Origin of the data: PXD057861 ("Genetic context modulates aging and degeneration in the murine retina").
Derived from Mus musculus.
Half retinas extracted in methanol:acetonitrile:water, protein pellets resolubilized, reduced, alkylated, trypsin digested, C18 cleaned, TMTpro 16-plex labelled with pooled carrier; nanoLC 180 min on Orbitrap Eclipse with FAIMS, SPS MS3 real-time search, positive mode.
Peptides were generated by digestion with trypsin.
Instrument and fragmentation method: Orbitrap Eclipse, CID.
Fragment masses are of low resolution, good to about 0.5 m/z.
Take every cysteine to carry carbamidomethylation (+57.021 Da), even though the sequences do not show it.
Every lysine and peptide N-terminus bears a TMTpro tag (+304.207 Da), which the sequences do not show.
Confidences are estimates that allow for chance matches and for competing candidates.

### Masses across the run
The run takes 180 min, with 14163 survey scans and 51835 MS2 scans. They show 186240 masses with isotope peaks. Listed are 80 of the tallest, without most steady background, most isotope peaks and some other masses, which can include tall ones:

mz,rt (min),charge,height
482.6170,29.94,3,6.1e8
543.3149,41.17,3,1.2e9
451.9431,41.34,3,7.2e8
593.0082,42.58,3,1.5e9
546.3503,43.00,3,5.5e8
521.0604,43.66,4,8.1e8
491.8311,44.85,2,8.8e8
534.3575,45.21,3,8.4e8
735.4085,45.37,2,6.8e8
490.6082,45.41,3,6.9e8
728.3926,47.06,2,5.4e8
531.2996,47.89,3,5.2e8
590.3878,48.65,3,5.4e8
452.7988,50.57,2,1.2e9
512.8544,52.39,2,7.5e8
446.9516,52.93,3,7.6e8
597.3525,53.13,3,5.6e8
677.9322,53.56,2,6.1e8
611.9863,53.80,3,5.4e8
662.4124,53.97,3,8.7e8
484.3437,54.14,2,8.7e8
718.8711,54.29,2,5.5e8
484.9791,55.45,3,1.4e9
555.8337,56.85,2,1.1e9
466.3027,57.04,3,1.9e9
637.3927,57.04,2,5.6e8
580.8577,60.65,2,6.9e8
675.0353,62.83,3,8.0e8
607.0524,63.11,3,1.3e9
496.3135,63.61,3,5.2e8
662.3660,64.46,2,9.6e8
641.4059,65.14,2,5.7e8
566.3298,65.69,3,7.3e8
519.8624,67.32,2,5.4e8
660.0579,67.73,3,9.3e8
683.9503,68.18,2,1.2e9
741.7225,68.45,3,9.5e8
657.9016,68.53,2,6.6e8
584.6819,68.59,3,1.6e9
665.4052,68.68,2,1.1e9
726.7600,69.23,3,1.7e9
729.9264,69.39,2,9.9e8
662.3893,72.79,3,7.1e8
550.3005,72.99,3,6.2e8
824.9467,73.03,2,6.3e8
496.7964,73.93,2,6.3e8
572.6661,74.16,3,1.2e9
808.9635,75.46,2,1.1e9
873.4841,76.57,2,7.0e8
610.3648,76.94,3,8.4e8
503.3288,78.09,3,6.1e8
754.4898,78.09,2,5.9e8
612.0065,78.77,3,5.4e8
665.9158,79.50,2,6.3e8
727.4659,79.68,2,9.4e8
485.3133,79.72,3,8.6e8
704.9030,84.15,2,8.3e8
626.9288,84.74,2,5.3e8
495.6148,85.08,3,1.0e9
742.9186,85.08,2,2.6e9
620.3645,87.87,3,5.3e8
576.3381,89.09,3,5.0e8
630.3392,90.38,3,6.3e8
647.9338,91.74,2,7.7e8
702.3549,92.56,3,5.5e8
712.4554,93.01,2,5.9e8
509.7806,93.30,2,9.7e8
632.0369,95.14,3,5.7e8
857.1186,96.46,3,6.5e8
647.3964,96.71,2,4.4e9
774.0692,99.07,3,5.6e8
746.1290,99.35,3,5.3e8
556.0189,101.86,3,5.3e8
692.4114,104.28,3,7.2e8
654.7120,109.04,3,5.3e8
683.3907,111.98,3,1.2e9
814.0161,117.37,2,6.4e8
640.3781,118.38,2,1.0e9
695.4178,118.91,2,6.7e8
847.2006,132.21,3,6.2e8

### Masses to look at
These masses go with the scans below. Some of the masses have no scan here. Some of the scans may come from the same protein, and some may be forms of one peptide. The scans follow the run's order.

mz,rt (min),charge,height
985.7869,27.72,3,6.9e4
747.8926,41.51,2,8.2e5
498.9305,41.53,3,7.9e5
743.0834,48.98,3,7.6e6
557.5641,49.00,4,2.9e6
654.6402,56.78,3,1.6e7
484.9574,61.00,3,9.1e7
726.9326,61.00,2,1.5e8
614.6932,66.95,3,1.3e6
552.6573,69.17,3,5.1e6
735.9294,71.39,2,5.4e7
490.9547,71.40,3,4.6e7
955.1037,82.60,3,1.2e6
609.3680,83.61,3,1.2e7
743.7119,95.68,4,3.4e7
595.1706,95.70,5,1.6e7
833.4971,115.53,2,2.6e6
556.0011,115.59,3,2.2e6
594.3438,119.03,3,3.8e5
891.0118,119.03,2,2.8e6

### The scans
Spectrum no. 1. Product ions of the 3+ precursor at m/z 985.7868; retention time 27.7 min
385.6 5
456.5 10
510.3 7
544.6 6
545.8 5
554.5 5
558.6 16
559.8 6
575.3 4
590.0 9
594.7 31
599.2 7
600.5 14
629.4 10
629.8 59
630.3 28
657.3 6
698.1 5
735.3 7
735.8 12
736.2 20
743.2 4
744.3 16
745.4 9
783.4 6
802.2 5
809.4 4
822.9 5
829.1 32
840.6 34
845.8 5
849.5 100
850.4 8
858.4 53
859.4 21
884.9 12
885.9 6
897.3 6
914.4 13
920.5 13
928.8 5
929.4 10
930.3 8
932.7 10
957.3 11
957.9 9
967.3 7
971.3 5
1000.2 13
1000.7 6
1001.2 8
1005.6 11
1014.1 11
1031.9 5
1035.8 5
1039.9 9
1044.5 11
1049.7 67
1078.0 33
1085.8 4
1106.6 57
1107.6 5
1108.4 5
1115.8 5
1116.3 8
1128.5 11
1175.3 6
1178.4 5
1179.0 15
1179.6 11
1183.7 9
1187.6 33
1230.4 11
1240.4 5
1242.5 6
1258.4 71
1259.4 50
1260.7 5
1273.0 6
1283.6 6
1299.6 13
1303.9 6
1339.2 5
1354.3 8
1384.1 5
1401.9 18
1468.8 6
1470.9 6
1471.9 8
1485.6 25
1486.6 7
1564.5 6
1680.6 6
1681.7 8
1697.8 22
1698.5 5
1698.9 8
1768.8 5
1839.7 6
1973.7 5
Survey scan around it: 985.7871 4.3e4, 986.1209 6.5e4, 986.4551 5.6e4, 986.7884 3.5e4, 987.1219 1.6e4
Annotation:
  849.5 y19(2+)
  1258.4 b11
  1049.7 b20(2+)
  629.8 b11(2+)
  1106.6 b22(2+)
  858.4 y10
  1259.4 b11 M+1
  1078.0 b21(2+)
  1187.6 b10
  829.1 b15(2+)
  594.7 b10(2+)
  1485.6 y17
  1697.8 y19
  859.4 y10 M+1
  736.2 b13(2+)
  558.6 b9(2+)
  744.3 y8
  1179.0 y27(2+)
  600.5 b3
  1299.6 y15
  1000.2 y12
  914.4 b17(2+)
  920.5 y21(2+)
  884.9 y20(2+)
  1128.5 y13
  1014.1 b19(2+)
  929.4 y11
  1183.7 b24(2+)
  745.4 y8 M+1
  590.0 y6
  1116.3 b9
  1486.6 y17 M+1
  1242.5 y14
  783.4 y9-H2O
  657.3 b4
  1839.7 y21
  1768.8 y20
  1260.7 b26(2+)
  743.2 y17(2+)
  1085.8 y25(2+)
Possible peptides:
1. ASHGEGSGEAAPDGEGNQAAGGPGPGSSSR | high

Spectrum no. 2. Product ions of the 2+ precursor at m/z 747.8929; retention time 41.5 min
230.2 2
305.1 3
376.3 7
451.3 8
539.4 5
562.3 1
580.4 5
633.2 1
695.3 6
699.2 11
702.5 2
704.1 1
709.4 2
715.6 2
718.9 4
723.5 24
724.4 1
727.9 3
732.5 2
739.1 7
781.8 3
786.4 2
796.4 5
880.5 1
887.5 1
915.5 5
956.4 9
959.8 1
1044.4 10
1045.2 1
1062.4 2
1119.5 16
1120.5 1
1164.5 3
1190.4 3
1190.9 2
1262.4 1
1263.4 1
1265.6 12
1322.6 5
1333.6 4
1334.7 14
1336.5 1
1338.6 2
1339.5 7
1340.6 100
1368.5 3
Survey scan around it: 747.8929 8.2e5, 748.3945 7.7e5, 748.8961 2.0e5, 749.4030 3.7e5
Annotation:
  1119.5 y6
  699.2 b3
  1044.4 b6
  956.4 y5
  451.3 y1
  739.1 p-H2O(2+)
  376.3 b1
  796.4 y4
  580.4 y2
  915.5 b5
  539.4 b2
  709.4 y3
  786.4 b4
  1120.5 y6 M+1
  1045.2 b6 M+1
Possible peptides:
1. AYCSEEK | high

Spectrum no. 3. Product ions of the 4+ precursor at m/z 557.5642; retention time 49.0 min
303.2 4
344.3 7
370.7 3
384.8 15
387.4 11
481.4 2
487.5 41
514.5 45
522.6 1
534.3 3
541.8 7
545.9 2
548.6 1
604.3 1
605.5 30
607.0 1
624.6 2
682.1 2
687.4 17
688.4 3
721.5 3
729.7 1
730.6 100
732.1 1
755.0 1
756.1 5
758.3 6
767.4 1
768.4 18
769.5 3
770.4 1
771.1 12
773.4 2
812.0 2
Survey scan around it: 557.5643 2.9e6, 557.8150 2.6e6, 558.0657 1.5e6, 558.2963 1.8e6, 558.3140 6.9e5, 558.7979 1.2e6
Annotation:
  730.6 y11(2+)
  487.5 y11(3+)
  605.5 b3
  768.4 b4
  687.4 y7
  384.8 b4(2+)
  771.1 b8(2+)
  541.8 y12(3+)
  344.3 y7(2+)
  769.5 b4 M+1
  688.4 y7 M+1
  534.3 b2
  721.5 y11-H2O(2+)
  682.1 y10(2+)
Possible peptides:
1. TQAYPDQKPGTSGLR | fairly high

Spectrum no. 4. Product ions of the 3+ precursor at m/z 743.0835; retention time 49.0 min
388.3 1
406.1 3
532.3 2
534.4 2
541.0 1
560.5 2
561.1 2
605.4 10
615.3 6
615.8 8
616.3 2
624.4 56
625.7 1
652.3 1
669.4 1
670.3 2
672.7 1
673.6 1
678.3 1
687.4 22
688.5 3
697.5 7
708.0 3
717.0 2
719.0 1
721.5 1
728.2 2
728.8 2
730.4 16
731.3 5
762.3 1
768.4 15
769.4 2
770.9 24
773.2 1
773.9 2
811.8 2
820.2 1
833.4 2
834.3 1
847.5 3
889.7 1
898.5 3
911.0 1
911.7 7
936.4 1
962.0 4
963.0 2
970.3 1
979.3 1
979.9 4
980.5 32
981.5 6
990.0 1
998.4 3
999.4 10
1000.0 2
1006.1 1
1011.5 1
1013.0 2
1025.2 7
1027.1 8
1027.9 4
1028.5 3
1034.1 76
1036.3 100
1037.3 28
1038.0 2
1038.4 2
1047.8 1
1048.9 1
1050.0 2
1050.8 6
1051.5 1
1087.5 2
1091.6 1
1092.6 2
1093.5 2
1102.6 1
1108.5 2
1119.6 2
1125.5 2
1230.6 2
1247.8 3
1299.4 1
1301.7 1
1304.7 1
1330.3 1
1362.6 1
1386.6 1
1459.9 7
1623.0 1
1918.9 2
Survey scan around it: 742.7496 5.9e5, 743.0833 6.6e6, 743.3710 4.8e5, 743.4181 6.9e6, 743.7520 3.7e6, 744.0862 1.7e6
The same neutral mass as scan 3, in a different charge state and at about the same time. Recurring here: scan 3's b2, b3, b4, b8(2+), y7 and y11(2+).
Annotation:
  624.4 y9(2+)
  980.5 b6
  770.9 b8(2+)
  687.4 y7
  730.4 y11(2+)
  768.4 b4
  605.4 b3
  1027.1 b14(2+)
  1459.9 y11
  911.7 y14(2+)
  615.3 y9-H2O(2+)
  981.5 b6 M+1
  1247.8 y9
  898.5 b11(2+)
  688.5 y7 M+1
  534.4 b2
  1108.5 b7
  560.5 y8(2+)
  769.4 b4 M+1
  1119.6 y8
Possible peptides:
1. TQAYPDQKPGTSGLR | high

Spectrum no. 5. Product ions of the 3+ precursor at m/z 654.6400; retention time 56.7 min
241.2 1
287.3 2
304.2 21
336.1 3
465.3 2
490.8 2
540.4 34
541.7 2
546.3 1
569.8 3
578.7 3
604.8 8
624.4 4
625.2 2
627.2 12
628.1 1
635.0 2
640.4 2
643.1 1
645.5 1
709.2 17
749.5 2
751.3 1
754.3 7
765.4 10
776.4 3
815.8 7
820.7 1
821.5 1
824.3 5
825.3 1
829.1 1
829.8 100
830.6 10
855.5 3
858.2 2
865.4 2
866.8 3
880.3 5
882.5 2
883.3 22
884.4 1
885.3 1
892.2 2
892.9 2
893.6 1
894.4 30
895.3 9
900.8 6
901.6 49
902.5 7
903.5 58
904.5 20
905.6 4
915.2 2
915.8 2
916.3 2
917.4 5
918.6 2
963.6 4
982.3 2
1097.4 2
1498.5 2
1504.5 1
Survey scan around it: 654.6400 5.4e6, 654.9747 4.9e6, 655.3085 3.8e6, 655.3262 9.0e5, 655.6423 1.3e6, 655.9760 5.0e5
Annotation:
  829.8 b10(2+)
  540.4 y8(2+)
  894.4 b11(2+)
  883.3 b4
  304.2 y2
  709.2 y5 or b8(2+)
  627.2 b7(2+)
  765.4 b9(2+)
  604.8 y9(2+)
  754.3 b3
  824.3 y6
  569.8 b6(2+)
  865.4 b4-H2O
  465.3 b1
  825.3 y6 M+1
  884.4 b4 M+1
Possible peptides:
1. CCEEVRDYIEER | high

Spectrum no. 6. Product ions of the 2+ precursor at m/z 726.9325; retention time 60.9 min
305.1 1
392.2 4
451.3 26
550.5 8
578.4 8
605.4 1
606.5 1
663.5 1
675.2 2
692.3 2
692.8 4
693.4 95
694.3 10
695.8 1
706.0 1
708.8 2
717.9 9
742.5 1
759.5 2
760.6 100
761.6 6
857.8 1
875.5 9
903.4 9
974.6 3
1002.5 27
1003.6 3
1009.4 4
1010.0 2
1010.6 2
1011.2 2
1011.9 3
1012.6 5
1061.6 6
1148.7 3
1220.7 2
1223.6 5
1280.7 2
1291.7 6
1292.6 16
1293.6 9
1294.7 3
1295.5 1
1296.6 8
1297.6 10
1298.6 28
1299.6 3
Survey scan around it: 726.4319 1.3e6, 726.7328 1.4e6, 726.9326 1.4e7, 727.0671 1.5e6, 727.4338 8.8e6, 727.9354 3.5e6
Annotation:
  760.6 y4
  693.4 b4
  1002.5 b7
  451.3 y1
  694.3 b4 M+1
  903.4 b6
  717.9 p-H2O(2+)
  875.5 y5
  578.4 b3
  550.5 y2
  761.6 y4 M+1
  1061.6 y7
  392.2 b1
  974.6 a7
  1003.6 b7 M+1
  663.5 y3
Possible peptides:
1. SGEDPLVK | high

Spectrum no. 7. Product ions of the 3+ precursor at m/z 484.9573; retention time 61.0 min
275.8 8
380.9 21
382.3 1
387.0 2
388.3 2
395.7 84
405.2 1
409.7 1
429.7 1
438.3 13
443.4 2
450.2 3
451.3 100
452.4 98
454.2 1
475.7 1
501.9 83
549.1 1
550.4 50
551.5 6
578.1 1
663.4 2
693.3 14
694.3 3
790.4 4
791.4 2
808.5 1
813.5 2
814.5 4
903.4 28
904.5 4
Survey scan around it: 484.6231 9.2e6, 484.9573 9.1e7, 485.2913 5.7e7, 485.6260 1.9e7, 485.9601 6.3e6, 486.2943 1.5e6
The same neutral mass as scan 6, in a different charge state and at about the same time. Shared peaks include that scan's b4, b6, y1 and y2.
Annotation:
  451.3 y1
  395.7 b5(2+)
  501.9 b7(2+)
  550.4 y2
  903.4 b6
  380.9 y4(2+)
  693.3 b4
  438.3 y5(2+)
  275.8 y2(2+)
  551.5 y2 M+1
  790.4 b5
  904.5 b6 M+1
  694.3 b4 M+1
  791.4 b5 M+1
Possible peptides:
1. SGEDPLVK | high

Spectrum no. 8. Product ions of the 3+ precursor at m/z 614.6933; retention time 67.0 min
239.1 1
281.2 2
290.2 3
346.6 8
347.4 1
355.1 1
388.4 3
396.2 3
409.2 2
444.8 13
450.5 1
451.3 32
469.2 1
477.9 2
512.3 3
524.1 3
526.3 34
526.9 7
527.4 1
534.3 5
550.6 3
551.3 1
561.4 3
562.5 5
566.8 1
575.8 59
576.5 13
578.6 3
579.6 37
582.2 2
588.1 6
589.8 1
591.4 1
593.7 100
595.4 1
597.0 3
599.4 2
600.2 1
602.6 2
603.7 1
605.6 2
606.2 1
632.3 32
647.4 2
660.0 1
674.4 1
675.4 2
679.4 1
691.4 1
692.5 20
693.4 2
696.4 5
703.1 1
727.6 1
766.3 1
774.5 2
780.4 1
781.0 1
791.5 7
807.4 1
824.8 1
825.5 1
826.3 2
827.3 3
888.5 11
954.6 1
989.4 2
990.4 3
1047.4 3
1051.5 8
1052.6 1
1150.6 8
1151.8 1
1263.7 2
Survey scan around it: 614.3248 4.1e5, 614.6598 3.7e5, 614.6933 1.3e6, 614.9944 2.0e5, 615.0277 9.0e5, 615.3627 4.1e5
Annotation:
  575.8 b8(2+)
  579.6 y2
  526.3 b7(2+)
  451.3 y1
  632.3 b9(2+)
  692.5 y3
  444.8 b6(2+)
  888.5 b6
  1051.5 b7
  346.6 y3(2+)
  1150.6 b8
  791.5 y4
  696.4 b10(2+)
  534.3 b2
  396.2 y4(2+)
  290.2 y2(2+)
  561.4 y2-H2O
  409.2 b5(2+)
  693.4 y3 M+1
  1052.6 b7 M+1
Possible peptides:
1. TQPGEAYVIQK | high

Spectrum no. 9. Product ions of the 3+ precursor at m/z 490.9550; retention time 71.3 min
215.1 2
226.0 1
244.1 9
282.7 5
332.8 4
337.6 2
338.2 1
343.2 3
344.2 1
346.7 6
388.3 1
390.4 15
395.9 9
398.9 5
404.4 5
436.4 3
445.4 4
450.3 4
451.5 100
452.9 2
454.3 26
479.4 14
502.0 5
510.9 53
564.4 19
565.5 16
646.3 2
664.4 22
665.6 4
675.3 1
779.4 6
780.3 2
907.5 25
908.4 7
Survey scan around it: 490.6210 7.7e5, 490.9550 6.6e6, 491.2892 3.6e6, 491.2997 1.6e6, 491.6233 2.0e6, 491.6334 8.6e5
Annotation:
  451.5 y1
  510.9 b6(2+)
  454.3 b5(2+) or y5(2+)
  907.5 b5
  664.4 b3
  564.4 y2
  390.4 b4(2+)
  908.4 b5 M+1
  779.4 b4
  346.7 y3(2+)
  502.0 b6-H2O(2+)
  282.7 y2(2+)
  404.4 y4(2+)
  665.6 b3 M+1
  436.4 b1
  780.3 b4 M+1
Possible peptides:
1. MEVDQLK | high

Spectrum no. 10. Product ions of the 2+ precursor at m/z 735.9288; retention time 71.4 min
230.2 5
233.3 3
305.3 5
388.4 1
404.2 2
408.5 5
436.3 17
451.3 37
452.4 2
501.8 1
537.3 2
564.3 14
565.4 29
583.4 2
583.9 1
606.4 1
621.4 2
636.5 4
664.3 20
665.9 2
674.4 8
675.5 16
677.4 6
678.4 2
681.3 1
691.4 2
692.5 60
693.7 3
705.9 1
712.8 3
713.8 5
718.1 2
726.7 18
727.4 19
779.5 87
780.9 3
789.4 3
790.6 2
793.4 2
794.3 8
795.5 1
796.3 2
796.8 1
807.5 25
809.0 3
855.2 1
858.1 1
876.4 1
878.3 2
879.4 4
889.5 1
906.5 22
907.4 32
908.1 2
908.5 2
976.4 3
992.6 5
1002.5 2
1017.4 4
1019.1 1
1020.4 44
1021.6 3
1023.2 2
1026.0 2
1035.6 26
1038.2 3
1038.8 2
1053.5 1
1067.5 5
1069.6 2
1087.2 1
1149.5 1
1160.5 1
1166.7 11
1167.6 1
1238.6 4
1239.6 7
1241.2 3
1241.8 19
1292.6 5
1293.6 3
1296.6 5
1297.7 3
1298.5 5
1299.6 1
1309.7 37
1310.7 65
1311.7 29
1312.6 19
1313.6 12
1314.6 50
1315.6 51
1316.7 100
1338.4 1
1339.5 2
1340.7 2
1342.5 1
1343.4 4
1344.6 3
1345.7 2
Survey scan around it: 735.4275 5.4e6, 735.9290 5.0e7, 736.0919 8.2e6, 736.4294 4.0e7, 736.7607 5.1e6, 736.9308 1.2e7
Same neutral mass as scan 9, in a different charge state and at about the same time. Recurring here: scan 9's b1, b3, b4, b5, y1 and y2.
Annotation:
  779.5 b4
  692.5 y3
  1020.4 b6
  451.3 y1
  907.4 b5
  565.4 b2
  1035.6 y6
  807.5 y4
  906.5 y5
  664.3 b3
  726.7 p-H2O(2+)
  436.3 b1
  675.5 y3-NH3
  564.3 y2
  674.4 y3-H2O
  992.6 a6
  636.5 a3
  879.4 a5
  1021.6 b6 M+1
  789.4 y4-H2O
  537.3 a2
  790.6 y4-H2O M+1
  452.4 y1 M+1
Possible peptides:
1. MEVDQLK | high

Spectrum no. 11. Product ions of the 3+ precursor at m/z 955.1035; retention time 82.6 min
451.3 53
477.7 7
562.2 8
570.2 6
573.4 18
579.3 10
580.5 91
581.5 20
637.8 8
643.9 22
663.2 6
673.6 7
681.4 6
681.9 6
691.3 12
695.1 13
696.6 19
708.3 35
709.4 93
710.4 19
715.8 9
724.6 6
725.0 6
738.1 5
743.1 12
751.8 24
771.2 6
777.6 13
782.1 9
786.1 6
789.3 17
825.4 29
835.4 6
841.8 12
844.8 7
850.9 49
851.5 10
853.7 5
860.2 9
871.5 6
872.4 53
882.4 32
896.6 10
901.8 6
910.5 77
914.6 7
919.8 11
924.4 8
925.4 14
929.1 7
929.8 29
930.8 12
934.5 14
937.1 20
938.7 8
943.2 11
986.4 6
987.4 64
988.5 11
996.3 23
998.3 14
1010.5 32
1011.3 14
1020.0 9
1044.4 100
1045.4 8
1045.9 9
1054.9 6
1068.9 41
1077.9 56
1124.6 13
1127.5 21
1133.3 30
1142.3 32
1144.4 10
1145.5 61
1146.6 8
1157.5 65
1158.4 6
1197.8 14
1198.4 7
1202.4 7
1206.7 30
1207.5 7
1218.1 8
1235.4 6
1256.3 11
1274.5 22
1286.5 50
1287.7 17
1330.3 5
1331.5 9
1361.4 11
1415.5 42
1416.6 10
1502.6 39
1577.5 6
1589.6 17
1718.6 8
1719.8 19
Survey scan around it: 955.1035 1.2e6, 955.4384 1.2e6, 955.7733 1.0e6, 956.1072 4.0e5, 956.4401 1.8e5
Annotation:
  1044.4 y6
  709.4 y3
  580.5 y2
  910.5 b14(2+)
  1157.5 b8
  987.4 y5
  1145.5 y7
  1077.9 b17(2+)
  872.4 y4
  451.3 y1
  1286.5 b9
  850.9 b13-H2O(2+)
  1415.5 b10
  1068.9 b17-H2O(2+)
  1502.6 b11
  708.3 b10(2+)
  1142.3 b18(2+) or y18(2+)
  882.4 b5
  1010.5 b7
  1206.7 y19(2+)
  929.8 b15-H2O(2+)
  825.4 b4
  751.8 b11(2+)
  996.3 b16(2+)
  643.9 b9(2+)
  1274.5 y8
  1127.5 y7-H2O
  581.5 y2 M+1
  710.4 y3 M+1
  573.4 y7(2+)
  1589.6 b12
  789.3 y11(2+)
  925.4 a6
  691.3 y3-H2O
  988.5 y5 M+1
  1416.6 b10 M+1
  1020.0 y16(2+)
  715.8 y10-H2O(2+)
  860.2 b13(2+)
  637.8 y8(2+)
  1146.6 y7 M+1
  562.2 y2-H2O
  1045.4 y6 M+1
  1718.6 b13
  725.0 y10(2+)
  681.4 y9(2+)
  1158.4 b8 M+1
  853.7 y12(2+)
Possible peptides:
1. FEDEGAGFEESSETGDYEEK | high

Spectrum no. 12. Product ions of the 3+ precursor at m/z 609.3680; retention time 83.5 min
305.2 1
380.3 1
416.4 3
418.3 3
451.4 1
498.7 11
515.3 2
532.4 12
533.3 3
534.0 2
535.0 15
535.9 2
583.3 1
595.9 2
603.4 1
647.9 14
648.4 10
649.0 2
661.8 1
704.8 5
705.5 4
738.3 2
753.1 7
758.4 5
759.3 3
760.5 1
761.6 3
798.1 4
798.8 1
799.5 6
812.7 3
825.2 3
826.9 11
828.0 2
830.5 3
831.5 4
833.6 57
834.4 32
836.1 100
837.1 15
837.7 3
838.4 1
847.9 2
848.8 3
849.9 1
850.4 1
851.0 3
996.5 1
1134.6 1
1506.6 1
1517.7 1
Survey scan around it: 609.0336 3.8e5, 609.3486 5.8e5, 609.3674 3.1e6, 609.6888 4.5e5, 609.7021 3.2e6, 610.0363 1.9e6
Annotation:
  535.0 b4(2+)
  647.9 b6(2+)
  532.4 y4
  826.9 b9(2+)
  753.1 b8(2+)
  758.4 y6
  704.8 y9(2+)
  759.3 y6 M+1
  533.3 y4 M+1
Possible peptides:
1. LSMKPEPLFR | high

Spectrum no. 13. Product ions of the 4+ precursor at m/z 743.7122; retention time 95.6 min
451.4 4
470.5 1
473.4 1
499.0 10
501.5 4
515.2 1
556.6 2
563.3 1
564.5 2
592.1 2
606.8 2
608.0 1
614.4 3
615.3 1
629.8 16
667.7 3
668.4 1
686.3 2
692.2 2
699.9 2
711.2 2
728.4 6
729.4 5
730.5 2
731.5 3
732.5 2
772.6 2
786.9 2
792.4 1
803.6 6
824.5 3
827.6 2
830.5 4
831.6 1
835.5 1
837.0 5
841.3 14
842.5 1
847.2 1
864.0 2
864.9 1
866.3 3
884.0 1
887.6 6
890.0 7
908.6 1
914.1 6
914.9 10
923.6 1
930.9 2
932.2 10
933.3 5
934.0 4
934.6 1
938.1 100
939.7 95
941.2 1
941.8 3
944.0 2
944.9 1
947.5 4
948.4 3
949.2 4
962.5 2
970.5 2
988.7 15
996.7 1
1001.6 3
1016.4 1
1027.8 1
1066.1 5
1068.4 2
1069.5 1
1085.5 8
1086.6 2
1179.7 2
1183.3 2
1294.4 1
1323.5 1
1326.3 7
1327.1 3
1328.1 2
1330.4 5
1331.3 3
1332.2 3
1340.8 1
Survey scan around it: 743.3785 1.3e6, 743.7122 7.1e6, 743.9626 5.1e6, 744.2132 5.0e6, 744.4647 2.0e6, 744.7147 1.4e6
Annotation:
  629.8 y8(3+)
  988.7 b12(2+)
  841.3 b5 or b14(3+)
  499.0 y3(2+)
  1085.5 b7
  887.6 y7(2+)
  728.4 b4
  1066.1 y10(2+)
  837.0 y6(2+)
  451.4 y1
  501.5 b2
  1001.6 y9(2+)
  614.4 b3
  930.9 b11(2+)
  1086.6 b7 M+1
  615.3 b3 M+1
Possible peptides:
1. PVINIEDLTEKDKLK | high

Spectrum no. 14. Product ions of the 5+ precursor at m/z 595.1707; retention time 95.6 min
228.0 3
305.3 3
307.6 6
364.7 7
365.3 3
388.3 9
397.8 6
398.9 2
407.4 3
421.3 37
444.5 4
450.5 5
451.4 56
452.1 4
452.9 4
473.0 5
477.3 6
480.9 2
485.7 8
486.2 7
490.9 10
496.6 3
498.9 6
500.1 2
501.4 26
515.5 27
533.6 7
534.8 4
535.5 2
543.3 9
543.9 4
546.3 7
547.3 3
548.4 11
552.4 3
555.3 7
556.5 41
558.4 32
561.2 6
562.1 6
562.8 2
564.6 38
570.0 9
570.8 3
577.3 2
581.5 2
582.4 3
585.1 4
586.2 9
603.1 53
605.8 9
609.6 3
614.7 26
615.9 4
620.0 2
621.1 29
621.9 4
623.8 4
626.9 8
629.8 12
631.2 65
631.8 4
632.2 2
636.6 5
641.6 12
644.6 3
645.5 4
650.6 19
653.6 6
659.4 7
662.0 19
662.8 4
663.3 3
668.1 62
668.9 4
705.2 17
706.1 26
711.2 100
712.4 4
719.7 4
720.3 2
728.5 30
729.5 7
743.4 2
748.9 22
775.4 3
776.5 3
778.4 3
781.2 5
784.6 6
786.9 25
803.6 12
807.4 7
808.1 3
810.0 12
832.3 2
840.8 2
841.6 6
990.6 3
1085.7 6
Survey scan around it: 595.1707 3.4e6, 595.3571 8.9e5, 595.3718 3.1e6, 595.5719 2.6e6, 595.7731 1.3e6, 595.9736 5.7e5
Same neutral mass as scan 13, in a different charge state and at about the same time. The peaks in common include scan 13's b2, b4, b7, y1 and y8(3+).
Annotation:
  711.2 y10(3+)
  668.1 y9(3+)
  451.4 y1
  556.5 y4(2+)
  564.6 y2
  421.3 b5(2+)
  728.5 b4
  501.4 b2
  706.1 b10-H2O(2+)
  786.9 y12(3+)
  748.9 y11(3+)
  650.6 b9(2+)
  641.6 b9-H2O(2+)
  629.8 y8(3+)
  803.6 b13(3+)
  543.3 b7(2+)
  729.5 b4 M+1
  841.6 b5
  1085.7 b7
Possible peptides:
1. PVINIEDLTEKDKLK | high

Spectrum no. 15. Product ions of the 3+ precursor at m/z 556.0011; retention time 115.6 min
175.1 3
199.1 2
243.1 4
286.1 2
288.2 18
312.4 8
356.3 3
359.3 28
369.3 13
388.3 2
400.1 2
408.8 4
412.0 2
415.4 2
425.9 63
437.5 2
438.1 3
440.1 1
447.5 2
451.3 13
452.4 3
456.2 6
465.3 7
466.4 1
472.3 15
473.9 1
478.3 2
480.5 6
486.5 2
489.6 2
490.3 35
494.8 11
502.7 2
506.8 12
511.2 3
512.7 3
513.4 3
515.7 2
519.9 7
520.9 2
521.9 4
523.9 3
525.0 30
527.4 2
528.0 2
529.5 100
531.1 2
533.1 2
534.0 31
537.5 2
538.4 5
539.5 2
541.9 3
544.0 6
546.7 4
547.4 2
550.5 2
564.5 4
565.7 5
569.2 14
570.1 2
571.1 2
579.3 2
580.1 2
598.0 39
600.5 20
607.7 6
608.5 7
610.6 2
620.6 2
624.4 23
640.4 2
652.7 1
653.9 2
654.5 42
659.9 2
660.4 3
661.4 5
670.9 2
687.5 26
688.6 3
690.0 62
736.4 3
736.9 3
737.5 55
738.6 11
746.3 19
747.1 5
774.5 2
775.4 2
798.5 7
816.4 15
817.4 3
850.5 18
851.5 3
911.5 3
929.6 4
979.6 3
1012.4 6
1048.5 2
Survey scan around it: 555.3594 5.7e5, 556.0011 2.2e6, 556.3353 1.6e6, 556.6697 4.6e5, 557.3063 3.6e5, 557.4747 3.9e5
Annotation:
  529.5 y5
  425.9 b5(2+)
  690.0 b11(2+)
  737.5 b4
  654.5 b10(2+)
  598.0 b9(2+)
  490.3 b6(2+)
  534.0 b7(2+)
  525.0 b7-H2O(2+)
  359.3 y3
  687.5 y7
  624.4 b3
  746.3 b12(2+)
  288.2 y2
  850.5 b5
  472.3 y4
  816.4 y8
  569.2 b8(2+)
  369.3 b4(2+)
  738.6 b4 M+1
  465.3 y9(2+)
  798.5 y8-H2O
  408.8 y8(2+)
  521.9 y10(2+)
  929.6 y9
  175.1 y1
  911.5 y9-H2O
  979.6 b6
  688.6 y7 M+1
  851.5 b5 M+1
  817.4 y8 M+1
Possible peptides:
1. YGVLLESAGIALR | high

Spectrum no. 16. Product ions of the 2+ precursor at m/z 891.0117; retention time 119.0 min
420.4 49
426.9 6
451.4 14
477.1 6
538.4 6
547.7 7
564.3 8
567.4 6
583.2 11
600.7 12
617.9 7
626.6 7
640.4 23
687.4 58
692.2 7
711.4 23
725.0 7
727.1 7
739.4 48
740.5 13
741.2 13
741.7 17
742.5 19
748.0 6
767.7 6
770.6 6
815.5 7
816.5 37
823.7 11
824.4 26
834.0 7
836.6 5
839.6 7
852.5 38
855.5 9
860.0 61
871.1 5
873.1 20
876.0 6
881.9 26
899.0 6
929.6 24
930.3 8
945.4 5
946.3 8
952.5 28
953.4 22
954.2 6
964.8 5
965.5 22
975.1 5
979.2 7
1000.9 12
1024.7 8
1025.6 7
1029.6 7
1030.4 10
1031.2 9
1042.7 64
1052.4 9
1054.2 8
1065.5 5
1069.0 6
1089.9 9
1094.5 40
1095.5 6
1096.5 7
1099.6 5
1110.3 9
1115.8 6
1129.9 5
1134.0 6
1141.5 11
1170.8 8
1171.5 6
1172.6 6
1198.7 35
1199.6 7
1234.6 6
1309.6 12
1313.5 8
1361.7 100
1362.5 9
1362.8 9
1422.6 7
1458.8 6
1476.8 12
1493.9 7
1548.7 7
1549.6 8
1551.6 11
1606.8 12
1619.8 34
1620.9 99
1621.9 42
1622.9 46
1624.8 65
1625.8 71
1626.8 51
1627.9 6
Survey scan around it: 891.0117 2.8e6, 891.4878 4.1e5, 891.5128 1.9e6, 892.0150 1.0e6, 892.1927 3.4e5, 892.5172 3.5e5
Relative to scan 15, the neutral mass is about 115.03 Da heavier. Shared peaks include that scan's y7, y8 and y9. Shifted by that mass: scan 15's b3 to 739.4 (b4 here), b4 to 852.5 (b5 here), b5 to 965.5 (b6 here), b6 to 1094.5 (b7 here).
Annotation:
  1361.7 y13
  1042.7 y10
  687.4 y7
  420.4 b1
  739.4 b4
  1094.5 b7
  852.5 b5
  816.5 y8
  1198.7 y12
  881.9 p-H2O(2+)
  824.4 a5
  929.6 y9
  711.4 a4
  640.4 b3
  965.5 b6
  740.5 b4 M+1
  1606.8 b13
  1309.6 b10
  583.2 b2
  1024.7 y10-H2O
  1493.9 b12
  1199.6 y12 M+1
  1095.5 b7 M+1
Possible peptides:
1. DYGVLLESAGIALR | high

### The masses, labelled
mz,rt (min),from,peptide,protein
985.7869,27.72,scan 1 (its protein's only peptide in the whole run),ASHGEGSGEAAPDGEGNQAAGGPGPGSSSR,Fiz1 (rests on one peptide)
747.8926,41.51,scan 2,AYCSEEK,Map1b
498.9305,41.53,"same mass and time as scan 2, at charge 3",AYCSEEK,Map1b
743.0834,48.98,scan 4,TQAYPDQKPGTSGLR,Pgm1
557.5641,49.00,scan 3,TQAYPDQKPGTSGLR,Pgm1
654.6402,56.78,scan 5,CCEEVRDYIEER,Gngt1
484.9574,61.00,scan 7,SGEDPLVK,Gngt1 (or a close relative)
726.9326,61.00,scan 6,SGEDPLVK,Gngt1 (or a close relative)
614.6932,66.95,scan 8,TQPGEAYVIQK,Map1b
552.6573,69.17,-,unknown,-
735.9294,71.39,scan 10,MEVDQLK,Gngt1
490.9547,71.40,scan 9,MEVDQLK,Gngt1
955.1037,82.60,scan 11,FEDEGAGFEESSETGDYEEK,Map1b
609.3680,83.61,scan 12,LSMKPEPLFR,Map1b
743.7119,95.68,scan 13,PVINIEDLTEKDKLK,Gngt1
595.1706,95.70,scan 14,PVINIEDLTEKDKLK,Gngt1
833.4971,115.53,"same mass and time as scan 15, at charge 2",YGVLLESAGIALR,Prdx3
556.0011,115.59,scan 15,YGVLLESAGIALR,Prdx3
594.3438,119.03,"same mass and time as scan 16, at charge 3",DYGVLLESAGIALR,Prdx3
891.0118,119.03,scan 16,DYGVLLESAGIALR,Prdx3

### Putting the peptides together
- Scans 2, 8, 11 and 12: 4 peptides of Microtubule-associated protein 1B (Map1b, P14873). These scans cover residues 391-400, 867-877, 923-942 and 1222-1228 of its 2464 residues.
- Scans 5, 6, 7, 9, 10, 13 and 14: 4 peptides of Guanine nucleotide-binding protein G(T) subunit gamma-T1 (Gngt1, Q61012). These scans cover residues 2-23 and 36-55 of its 74 residues. 1 of the peptides could also come from a close relative.
- Scans 15 and 16: 2 peptides of Thioredoxin-dependent peroxide reductase, mitochondrial (Prdx3, P20108). These scans cover residues 172-185 of its 257 residues.